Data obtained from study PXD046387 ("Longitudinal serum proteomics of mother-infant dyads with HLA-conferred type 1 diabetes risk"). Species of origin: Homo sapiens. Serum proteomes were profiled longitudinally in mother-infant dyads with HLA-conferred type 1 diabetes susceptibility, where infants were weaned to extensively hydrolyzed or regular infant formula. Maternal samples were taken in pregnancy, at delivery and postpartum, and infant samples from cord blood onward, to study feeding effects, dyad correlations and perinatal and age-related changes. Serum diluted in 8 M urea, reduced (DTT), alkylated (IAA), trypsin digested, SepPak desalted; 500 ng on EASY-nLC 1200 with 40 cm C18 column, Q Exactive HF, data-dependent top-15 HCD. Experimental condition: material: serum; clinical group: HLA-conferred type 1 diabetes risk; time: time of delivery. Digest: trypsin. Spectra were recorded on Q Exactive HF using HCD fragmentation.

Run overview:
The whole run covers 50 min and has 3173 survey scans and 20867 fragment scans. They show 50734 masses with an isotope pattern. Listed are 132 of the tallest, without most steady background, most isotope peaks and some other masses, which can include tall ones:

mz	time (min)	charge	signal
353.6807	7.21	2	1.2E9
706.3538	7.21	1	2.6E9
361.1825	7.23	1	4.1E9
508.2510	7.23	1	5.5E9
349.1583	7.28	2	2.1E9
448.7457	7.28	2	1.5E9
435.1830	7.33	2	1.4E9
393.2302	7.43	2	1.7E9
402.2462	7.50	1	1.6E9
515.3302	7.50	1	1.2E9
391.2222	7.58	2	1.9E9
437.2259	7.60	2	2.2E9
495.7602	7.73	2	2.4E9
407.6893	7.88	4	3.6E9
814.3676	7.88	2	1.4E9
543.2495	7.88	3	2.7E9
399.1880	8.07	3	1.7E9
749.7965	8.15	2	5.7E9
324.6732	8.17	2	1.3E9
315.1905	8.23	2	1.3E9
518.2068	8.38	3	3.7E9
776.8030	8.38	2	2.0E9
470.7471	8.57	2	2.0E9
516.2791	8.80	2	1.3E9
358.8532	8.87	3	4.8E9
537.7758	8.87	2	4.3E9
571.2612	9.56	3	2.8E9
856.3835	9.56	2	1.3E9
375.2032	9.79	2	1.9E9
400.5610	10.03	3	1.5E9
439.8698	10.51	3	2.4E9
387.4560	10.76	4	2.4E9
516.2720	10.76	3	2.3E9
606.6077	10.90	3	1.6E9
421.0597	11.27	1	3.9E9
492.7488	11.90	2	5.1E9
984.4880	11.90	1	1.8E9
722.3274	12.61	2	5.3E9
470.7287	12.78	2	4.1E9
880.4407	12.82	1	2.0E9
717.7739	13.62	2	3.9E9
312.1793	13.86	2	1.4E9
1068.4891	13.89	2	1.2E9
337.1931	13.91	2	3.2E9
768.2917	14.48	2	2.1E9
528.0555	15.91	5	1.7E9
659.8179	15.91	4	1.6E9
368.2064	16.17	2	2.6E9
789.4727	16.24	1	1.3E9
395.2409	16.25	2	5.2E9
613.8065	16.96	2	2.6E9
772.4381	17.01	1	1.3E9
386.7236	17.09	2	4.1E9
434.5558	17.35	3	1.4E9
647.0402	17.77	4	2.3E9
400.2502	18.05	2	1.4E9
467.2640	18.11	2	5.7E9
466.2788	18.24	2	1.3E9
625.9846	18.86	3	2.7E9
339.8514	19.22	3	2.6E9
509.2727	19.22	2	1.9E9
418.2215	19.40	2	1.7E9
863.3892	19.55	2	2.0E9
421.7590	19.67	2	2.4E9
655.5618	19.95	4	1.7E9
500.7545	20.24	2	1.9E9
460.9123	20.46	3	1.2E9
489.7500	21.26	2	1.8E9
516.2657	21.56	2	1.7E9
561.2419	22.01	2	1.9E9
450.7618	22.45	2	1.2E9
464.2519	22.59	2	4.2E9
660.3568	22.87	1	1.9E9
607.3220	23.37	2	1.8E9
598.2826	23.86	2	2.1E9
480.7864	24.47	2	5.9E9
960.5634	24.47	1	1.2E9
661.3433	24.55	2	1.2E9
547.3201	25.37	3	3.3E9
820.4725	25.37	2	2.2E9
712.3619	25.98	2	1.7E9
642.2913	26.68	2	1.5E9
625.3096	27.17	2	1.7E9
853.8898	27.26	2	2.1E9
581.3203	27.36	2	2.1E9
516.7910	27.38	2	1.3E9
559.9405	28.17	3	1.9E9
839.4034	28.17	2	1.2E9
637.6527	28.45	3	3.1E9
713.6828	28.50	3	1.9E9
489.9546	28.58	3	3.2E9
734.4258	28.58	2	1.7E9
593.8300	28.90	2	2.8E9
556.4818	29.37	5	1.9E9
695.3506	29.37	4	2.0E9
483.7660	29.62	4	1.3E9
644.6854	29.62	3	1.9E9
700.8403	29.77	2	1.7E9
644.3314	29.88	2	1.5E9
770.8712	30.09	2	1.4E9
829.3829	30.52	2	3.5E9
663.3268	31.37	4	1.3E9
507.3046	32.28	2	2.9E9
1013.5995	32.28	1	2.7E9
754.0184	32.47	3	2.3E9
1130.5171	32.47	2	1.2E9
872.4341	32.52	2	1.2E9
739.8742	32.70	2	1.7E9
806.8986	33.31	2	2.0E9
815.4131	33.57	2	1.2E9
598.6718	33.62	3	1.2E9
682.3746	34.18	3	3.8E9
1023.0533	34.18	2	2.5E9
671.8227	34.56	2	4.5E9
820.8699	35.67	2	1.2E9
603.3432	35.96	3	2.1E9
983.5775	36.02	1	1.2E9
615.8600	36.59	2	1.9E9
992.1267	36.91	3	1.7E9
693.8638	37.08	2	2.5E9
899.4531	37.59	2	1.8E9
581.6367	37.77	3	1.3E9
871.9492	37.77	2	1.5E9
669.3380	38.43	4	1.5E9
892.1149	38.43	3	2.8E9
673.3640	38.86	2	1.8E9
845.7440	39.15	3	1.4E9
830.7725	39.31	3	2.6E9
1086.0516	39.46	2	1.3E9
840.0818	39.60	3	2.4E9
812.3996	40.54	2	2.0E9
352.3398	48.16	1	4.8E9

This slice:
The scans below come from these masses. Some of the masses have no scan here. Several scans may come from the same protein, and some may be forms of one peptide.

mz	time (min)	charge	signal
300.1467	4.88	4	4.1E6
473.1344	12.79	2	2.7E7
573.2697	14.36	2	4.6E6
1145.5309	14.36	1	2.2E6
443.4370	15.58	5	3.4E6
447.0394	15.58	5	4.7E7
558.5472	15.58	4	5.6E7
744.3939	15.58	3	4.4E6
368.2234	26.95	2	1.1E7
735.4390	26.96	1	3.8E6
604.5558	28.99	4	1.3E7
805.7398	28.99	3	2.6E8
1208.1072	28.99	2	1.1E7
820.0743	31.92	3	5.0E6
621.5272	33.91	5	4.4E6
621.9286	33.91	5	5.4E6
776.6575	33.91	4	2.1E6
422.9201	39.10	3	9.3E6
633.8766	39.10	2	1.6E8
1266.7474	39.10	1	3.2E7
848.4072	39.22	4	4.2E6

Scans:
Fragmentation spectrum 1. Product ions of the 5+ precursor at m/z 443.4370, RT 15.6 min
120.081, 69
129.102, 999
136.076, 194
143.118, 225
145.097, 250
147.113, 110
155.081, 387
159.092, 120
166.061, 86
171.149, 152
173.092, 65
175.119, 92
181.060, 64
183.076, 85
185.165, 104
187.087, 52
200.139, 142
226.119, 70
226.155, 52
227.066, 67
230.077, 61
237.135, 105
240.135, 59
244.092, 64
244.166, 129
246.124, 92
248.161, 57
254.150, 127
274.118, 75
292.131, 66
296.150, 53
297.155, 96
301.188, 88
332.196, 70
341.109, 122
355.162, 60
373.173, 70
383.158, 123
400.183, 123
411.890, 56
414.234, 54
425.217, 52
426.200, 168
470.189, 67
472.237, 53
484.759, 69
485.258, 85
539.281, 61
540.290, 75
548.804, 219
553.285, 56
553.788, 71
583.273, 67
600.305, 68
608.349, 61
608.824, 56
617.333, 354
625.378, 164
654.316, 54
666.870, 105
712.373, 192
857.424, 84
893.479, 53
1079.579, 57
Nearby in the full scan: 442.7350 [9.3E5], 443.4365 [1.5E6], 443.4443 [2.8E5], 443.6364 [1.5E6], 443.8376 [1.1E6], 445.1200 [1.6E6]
Peak annotations:
147.113,y1
244.166,y2
625.378,y5
548.804,y8++
617.333,y9++
411.890,y9+++
666.870,y10++
183.076,b2
539.281,b5
129.102,y1-H2O
226.155,y2-H2O
608.349,y5-NH3
1079.579,y8-NH3
540.290,y8-NH3++
608.824,y9-NH3++
155.081,a2
254.150,a3
355.162,internal-KED-H2O
373.173,internal-KED
472.237,internal-VKED
159.092,imm(W)
Assignment: (pyro)-EAVKEDNLVHWERPQRPK
Posterior probability: 70%

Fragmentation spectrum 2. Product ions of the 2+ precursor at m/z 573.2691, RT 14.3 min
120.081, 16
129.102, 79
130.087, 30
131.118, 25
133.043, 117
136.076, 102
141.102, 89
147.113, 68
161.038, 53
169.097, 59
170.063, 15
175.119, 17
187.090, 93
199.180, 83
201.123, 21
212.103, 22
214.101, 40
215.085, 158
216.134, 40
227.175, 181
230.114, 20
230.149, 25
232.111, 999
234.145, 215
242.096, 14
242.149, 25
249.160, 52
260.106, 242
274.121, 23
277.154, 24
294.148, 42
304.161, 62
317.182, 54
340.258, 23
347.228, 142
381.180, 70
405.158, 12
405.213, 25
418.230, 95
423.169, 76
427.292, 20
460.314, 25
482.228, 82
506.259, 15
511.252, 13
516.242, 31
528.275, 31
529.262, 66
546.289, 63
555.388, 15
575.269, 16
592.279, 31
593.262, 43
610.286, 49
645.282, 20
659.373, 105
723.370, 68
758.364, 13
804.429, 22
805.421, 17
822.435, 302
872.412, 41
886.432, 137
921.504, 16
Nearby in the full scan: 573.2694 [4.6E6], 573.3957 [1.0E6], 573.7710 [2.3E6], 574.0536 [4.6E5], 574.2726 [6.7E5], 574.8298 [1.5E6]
Peak annotations:
147.113,y1
294.148,y2
381.180,y3
482.228,y4
610.286,y5
723.370,y6
886.432,y7
260.106,b2
423.169,b3
129.102,y1-H2O
130.087,y1-NH3
230.149,y2-CH4SO
317.182,y3-CH4SO
418.230,y4-CH4SO
546.289,y5-CH4SO
592.279,y5-H2O
593.262,y5-NH3
659.373,y6-CH4SO
822.435,y7-CH4SO
921.504,y8-CH4SO
242.096,b2-H2O
405.158,b3-H2O
133.043,a1
232.111,a2
212.103,internal-QT-H2O
230.114,internal-QT
242.149,internal-LQ
249.160,internal-YL-CO
277.154,internal-YL
405.213,internal-YLQ
506.259,internal-YLQT
136.076,imm(Y)
Assignment: C(cam)VYLQTSM(ox)K
Posterior probability: 99%

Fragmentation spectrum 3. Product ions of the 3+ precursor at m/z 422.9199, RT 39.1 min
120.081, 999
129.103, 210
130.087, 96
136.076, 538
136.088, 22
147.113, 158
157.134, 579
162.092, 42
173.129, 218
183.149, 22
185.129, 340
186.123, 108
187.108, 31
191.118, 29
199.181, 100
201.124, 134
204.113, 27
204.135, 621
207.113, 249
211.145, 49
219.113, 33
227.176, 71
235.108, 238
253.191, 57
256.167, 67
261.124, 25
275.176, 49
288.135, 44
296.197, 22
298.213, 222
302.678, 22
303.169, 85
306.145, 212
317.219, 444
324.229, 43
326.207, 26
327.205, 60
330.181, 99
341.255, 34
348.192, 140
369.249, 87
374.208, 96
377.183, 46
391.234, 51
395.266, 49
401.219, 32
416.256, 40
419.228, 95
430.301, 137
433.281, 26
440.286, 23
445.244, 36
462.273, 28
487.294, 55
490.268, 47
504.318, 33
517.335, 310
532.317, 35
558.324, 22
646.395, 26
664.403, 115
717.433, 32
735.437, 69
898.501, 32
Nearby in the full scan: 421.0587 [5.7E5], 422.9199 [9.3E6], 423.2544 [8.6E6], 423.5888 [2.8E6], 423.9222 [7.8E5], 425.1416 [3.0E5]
Peak annotations:
147.113,y1
204.135,y2
317.219,y3
430.301,y4
517.335,y5
664.403,y6
735.437,y7
898.501,y8
185.129,b2
298.213,b3
369.249,b4
532.317,b5
129.103,y1-H2O
130.087,y1-NH3
186.123,y2-H2O
187.108,y2-NH3
646.395,y6-H2O
717.433,y7-H2O
157.134,a2
341.255,a4
504.318,a5
173.129,internal-SL-CO
191.118,internal-AF-CO
199.181,internal-LL-CO
201.124,internal-SL
207.113,internal-AY-CO
219.113,internal-AF
227.176,internal-LL
235.108,internal-AY
306.145,internal-AYA
348.192,internal-LAY
419.228,internal-LAYA
120.081,imm(F)
136.076,imm(Y)
Assignment: ALLAYAFSLLGK
Posterior probability: 99%

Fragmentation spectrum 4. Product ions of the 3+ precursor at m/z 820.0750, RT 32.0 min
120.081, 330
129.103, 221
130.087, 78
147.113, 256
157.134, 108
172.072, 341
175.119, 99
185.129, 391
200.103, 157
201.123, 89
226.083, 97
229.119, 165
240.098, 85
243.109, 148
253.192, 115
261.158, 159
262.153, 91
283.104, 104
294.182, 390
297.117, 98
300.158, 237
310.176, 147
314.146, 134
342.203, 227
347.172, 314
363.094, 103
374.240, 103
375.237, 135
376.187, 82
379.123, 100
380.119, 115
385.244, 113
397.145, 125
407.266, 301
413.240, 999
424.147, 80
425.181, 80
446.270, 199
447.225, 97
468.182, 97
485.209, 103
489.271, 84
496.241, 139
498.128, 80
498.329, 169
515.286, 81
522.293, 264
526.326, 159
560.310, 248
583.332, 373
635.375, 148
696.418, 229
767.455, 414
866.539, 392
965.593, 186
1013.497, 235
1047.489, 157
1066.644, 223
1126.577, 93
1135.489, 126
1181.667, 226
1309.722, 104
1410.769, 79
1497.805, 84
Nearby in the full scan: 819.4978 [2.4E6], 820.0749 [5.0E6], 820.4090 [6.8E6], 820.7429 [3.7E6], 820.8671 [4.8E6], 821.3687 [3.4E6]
Peak annotations:
175.119,y1
262.153,y2
375.237,y3
446.270,y4
583.332,y5
696.418,y6
767.455,y7
965.593,y9
1066.644,y10
1181.667,y11
1309.722,y12
1410.769,y13
1497.805,y14
172.072,b1
485.209,b4
283.104,b2-NH3
397.145,b3-NH3
468.182,b4-NH3
243.109,internal-QGG
314.146,internal-QNA
120.081,imm(F)
Assignment: (carb)-QQNAQGGFSSTQDTVVALHALSR
Posterior probability: 85%

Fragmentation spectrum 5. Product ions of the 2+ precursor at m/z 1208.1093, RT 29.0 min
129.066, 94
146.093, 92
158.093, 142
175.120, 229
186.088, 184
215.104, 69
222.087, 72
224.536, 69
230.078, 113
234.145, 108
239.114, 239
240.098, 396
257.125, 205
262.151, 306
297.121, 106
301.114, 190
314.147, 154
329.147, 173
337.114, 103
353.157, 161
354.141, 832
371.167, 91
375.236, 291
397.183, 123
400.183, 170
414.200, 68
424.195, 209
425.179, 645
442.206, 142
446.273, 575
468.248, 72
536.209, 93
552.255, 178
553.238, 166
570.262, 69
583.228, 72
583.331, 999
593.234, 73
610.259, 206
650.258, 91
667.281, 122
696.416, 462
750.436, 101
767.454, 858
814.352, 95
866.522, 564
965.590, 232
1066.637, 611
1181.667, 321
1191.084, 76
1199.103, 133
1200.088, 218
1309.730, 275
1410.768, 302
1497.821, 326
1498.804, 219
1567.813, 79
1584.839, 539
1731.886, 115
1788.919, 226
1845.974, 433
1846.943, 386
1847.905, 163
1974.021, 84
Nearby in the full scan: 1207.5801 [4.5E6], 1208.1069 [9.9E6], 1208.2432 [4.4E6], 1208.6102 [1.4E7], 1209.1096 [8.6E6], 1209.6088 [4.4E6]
Against scan 4, the neutral mass is about 43.00 Da lighter. Recurring here: that scan's y5, y6, y7, y9, y10, y11, y12 and y13. Shifted by that mass: that scan's b4 to 442.206.
Peak annotations:
175.120,y1
262.151,y2
375.236,y3
446.273,y4
583.331,y5
696.416,y6
767.454,y7
866.522,y8
965.590,y9
1066.637,y10
1181.667,y11
1309.730,y12
1410.768,y13
1584.839,y15
1788.919,y17
1974.021,y19
257.125,b2
371.167,b3
442.206,b4
570.262,b5
158.093,y1-NH3
1567.813,y15-NH3
239.114,b2-H2O
240.098,b2-NH3
353.157,b3-H2O
354.141,b3-NH3
424.195,b4-H2O
425.179,b4-NH3
552.255,b5-H2O
553.238,b5-NH3
610.259,b6-NH3
667.281,b7-NH3
814.352,b8-NH3
1199.103,prec-H2O++
186.088,internal-NA
314.147,internal-QNA
Assignment: QQNAQGGFSSTQDTVVALHALSR
Posterior probability: 99%

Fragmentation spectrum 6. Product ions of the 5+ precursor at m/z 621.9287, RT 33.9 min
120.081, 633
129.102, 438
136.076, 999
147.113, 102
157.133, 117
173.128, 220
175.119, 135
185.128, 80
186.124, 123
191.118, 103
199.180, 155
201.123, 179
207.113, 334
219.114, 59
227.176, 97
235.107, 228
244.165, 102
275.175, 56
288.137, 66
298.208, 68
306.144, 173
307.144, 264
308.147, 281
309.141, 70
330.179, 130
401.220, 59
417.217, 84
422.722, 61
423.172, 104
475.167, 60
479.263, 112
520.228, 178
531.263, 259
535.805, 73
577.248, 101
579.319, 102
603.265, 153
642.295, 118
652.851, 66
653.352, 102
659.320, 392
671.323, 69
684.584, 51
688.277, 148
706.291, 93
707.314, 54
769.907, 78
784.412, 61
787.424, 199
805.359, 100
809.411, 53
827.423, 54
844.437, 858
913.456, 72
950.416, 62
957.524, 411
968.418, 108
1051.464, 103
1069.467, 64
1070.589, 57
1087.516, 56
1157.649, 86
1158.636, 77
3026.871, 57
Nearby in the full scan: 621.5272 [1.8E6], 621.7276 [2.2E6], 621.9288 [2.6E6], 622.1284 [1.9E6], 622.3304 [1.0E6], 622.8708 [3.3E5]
Peak annotations:
175.119,y1
417.217,y3
531.263,y4
659.320,y5
787.424,y6
844.437,y7
422.722,y7++
957.524,y8
479.263,y8++
1070.589,y9
535.805,y9++
1157.649,y10
579.319,y10++
652.851,y11++
769.907,y13++
706.291,b7
805.359,b8
968.418,b9
1069.467,b10
642.295,y5-NH3
827.423,y7-NH3
688.277,b7-H2O
950.416,b9-H2O
1051.464,b10-H2O
157.133,internal-AL-CO
173.128,internal-SL-CO
185.128,internal-AL
186.124,internal-GK
191.118,internal-AF-CO
199.180,internal-LL-CO
201.123,internal-SL
207.113,internal-AY-CO
219.114,internal-AF
227.176,internal-LL
235.107,internal-AY
306.144,internal-AYA
120.081,imm(F)
136.076,imm(Y)
653.352,y11++ iso1
Assignment: EGTHGSHVYTKALLAYAFSLLGKQNQNR picked at isotope +2
Posterior probability: 99%

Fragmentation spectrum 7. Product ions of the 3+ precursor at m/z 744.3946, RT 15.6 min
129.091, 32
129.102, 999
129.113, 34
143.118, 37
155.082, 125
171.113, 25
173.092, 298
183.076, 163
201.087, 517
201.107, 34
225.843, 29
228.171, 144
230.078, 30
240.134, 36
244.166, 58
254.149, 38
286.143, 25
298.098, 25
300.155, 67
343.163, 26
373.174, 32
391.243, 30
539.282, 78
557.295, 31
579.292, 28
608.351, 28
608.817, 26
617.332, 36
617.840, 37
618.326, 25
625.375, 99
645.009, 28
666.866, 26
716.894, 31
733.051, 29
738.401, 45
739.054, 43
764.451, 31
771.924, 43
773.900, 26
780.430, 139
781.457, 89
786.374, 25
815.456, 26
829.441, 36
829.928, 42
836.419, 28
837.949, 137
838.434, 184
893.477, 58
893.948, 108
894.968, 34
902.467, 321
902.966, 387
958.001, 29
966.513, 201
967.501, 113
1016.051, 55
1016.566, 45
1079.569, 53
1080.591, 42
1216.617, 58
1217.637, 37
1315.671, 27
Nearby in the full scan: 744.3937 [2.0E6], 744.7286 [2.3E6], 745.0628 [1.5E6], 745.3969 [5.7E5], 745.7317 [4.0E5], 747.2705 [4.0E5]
Peak annotations:
244.166,y2
625.375,y5
391.243,y6++
617.332,y9++
666.866,y10++
780.430,y12++
837.949,y13++
902.467,y14++
966.513,y15++
1016.051,y16++
201.087,b2
300.155,b3
557.295,b5
786.374,b7
129.102,y1-H2O
608.351,y5-NH3
764.451,y6-NH3
1079.569,y8-NH3
1216.617,y9-NH3
608.817,y9-NH3++
771.924,y12-NH3++
829.441,y13-NH3++
893.948,y14-NH3++
958.001,y15-NH3++
183.076,b2-H2O
539.282,b5-H2O
173.092,a2
738.401,prec-H2O+++
143.118,internal-AV-CO
171.113,internal-AV
228.171,internal-VK
230.078,internal-DN
343.163,internal-DNL
373.174,internal-KED
129.113,imm(R)
902.966,y14++ iso1
Assignment: EAVKEDNLVHWERPQRPK
Posterior probability: 99%

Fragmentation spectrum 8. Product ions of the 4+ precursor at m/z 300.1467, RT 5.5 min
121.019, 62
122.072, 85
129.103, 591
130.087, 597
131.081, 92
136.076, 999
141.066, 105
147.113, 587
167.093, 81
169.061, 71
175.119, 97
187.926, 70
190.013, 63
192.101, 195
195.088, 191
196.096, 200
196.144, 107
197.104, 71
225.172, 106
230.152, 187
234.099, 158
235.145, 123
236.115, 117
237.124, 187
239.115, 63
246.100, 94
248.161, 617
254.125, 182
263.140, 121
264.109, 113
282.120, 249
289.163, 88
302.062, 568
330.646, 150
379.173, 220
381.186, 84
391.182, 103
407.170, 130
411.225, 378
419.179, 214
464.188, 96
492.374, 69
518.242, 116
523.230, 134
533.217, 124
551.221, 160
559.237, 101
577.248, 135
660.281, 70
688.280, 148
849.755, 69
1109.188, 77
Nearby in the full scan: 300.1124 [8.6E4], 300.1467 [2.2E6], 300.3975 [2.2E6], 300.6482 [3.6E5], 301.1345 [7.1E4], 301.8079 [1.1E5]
Peak annotations:
147.113,y1
248.161,y2
411.225,y3
169.061,b2
407.170,b4
464.188,b5
551.221,b6
688.280,b7
129.103,y1-H2O
130.087,y1-NH3
230.152,y2-H2O
141.066,a2
379.173,a4
523.230,a6
660.281,a7
167.093,internal-HG-CO
195.088,internal-HG
235.145,internal-VY-CO
239.115,internal-TH
263.140,internal-VY
264.109,internal-HGS-H2O
282.120,internal-HGS
381.186,internal-GSHV
419.179,internal-HGSH
136.076,imm(Y)
Assignment: (pyro)-EGTHGSHVYTK
Posterior probability: 70%

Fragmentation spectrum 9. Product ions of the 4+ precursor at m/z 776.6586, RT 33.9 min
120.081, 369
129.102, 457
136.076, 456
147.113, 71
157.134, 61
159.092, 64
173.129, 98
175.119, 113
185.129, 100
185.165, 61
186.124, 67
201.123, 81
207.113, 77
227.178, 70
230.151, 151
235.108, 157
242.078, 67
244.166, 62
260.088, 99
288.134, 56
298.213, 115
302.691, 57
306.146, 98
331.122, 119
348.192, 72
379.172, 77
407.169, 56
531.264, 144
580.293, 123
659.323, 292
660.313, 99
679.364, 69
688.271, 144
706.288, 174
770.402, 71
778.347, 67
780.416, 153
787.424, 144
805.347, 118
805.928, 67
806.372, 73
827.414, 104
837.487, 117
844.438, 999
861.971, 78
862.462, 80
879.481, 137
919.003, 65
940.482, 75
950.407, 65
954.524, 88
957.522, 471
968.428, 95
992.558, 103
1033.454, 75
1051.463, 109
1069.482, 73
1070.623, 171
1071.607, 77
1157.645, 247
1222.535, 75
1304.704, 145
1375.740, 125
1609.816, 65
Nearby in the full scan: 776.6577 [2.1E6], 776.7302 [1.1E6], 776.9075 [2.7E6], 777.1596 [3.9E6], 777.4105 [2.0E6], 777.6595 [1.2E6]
Peak annotations:
175.119,y1
531.264,y4
659.323,y5
787.424,y6
844.438,y7
957.522,y8
1070.623,y9
1157.645,y10
1304.704,y11
1375.740,y12
1609.816,y14
861.971,y15++
706.288,b7
805.347,b8
968.428,b9
1069.482,b10
770.402,y6-NH3
827.414,y7-NH3
940.482,y8-NH3
679.364,y12-H2O++
407.169,b4-H2O
688.271,b7-H2O
950.407,b9-H2O
1051.463,b10-H2O
157.134,internal-AL-CO
173.129,internal-SL-CO
185.129,internal-AL
186.124,internal-GK
201.123,internal-SL
207.113,internal-AY-CO
227.178,internal-LL
230.151,internal-TK
235.108,internal-AY
298.213,internal-ALL
306.146,internal-AYA
348.192,internal-LAY
120.081,imm(F)
136.076,imm(Y)
Assignment: EGTHGSHVYTKALLAYAFSLLGKQNQNR
Posterior probability: 99%

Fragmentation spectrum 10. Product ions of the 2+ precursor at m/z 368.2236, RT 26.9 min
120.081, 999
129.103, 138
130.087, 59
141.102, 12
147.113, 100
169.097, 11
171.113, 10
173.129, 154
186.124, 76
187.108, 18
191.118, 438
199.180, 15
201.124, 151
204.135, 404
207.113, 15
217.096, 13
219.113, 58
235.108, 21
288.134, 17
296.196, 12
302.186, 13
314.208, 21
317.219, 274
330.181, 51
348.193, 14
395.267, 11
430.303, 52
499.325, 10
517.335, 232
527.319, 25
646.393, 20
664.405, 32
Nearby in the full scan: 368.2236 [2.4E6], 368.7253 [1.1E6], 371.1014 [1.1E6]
Compared with scan 3, the neutral mass is about 531.31 Da lighter. Shared peaks include that scan's y1, y2, y3, y4, y5 and y6.
Peak annotations:
147.113,y1
204.135,y2
317.219,y3
430.303,y4
517.335,y5
664.405,y6
219.113,b2
129.103,y1-H2O
130.087,y1-NH3
186.124,y2-H2O
187.108,y2-NH3
499.325,y5-H2O
646.393,y6-H2O
288.134,b3-H2O
191.118,a2
171.113,internal-LG
173.129,internal-SL-CO
201.124,internal-SL
207.113,internal-FS-CO
217.096,internal-FS-H2O
235.108,internal-FS
296.196,internal-SLL-H2O
314.208,internal-SLL
330.181,internal-FSL-H2O
348.193,internal-FSL
120.081,imm(F)
Assignment: AFSLLGK
Posterior probability: 99%

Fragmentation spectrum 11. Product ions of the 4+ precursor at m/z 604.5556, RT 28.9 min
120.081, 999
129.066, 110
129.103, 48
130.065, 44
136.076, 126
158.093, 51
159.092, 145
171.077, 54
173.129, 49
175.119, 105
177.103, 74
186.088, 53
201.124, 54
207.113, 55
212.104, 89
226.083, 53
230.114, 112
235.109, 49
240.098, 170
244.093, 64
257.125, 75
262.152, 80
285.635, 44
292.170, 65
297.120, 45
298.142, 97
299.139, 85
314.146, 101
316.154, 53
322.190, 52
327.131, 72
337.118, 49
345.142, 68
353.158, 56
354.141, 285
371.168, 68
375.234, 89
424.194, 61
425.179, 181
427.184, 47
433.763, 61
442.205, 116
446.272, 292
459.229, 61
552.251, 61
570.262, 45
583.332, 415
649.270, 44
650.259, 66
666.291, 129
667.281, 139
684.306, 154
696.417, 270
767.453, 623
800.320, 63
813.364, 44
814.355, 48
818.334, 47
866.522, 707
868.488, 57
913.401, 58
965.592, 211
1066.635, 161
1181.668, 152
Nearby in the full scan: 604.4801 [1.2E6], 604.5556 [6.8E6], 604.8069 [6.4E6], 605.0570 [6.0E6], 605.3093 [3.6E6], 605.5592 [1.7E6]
The same neutral mass as scan 5, at another charge and at about the same time. Recurring here: scan 5's y4, y5, y6, y7, y8, y9, y10 and y11.
Peak annotations:
175.119,y1
262.152,y2
375.234,y3
446.272,y4
583.332,y5
292.170,y5++
696.417,y6
767.453,y7
866.522,y8
433.763,y8++
965.592,y9
1066.635,y10
1181.668,y11
257.125,b2
371.168,b3
442.205,b4
570.262,b5
684.306,b7
158.093,y1-NH3
240.098,b2-NH3
353.158,b3-H2O
354.141,b3-NH3
424.194,b4-H2O
425.179,b4-NH3
552.251,b5-H2O
666.291,b7-H2O
667.281,b7-NH3
813.364,b8-H2O
814.355,b8-NH3
173.129,internal-TV-CO
186.088,internal-NA
201.124,internal-TV
207.113,internal-FS-CO
212.104,internal-TQ-H2O
230.114,internal-TQ
235.109,internal-FS
244.093,internal-QD
298.142,internal-DTV-H2O
314.146,internal-QNA
316.154,internal-DTV
322.190,internal-ALH
327.131,internal-TQD-H2O
345.142,internal-TQD
120.081,imm(F)
Assignment: QQNAQGGFSSTQDTVVALHALSR
Posterior probability: 99%

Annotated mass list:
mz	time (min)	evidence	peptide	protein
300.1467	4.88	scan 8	(pyro)-EGTHGSHVYTK (uncertain)	PZP, if the peptide is right
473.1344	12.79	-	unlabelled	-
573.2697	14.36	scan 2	C(cam)VYLQTSM(ox)K	PZP
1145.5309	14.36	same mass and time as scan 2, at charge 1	C(cam)VYLQTSM(ox)K	PZP
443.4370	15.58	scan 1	(pyro)-EAVKEDNLVHWERPQRPK (uncertain)	PZP, if the peptide is right
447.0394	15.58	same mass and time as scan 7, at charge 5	EAVKEDNLVHWERPQRPK	PZP
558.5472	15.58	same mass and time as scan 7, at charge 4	EAVKEDNLVHWERPQRPK	PZP
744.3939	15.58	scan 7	EAVKEDNLVHWERPQRPK	PZP
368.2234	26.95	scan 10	AFSLLGK	PZP (or a close relative)
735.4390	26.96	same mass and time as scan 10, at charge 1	AFSLLGK	PZP (or a close relative)
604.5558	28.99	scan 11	QQNAQGGFSSTQDTVVALHALSR	PZP
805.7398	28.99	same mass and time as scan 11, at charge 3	QQNAQGGFSSTQDTVVALHALSR	PZP
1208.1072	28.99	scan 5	QQNAQGGFSSTQDTVVALHALSR	PZP
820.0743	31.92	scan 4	(carb)-QQNAQGGFSSTQDTVVALHALSR	PZP
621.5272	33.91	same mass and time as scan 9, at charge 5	EGTHGSHVYTKALLAYAFSLLGKQNQNR	PZP
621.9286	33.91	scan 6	EGTHGSHVYTKALLAYAFSLLGKQNQNR picked at isotope +2	PZP
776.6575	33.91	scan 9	EGTHGSHVYTKALLAYAFSLLGKQNQNR	PZP
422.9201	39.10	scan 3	ALLAYAFSLLGK	PZP
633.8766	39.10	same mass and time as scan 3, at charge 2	ALLAYAFSLLGK	PZP
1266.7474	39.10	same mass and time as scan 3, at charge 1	ALLAYAFSLLGK	PZP
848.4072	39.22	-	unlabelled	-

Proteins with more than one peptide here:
- Scans 2, 3, 4, 5, 6, 7, 9, 10 and 11: 6 peptides of Pregnancy zone protein (PZP, P20742). These scans cover residues 1143-1170, 1179-1196, 1247-1269 and 1327-1335 of its 1482 residues. 1 of the peptides could also come from a close relative. Scans 1 and 8 may belong here too.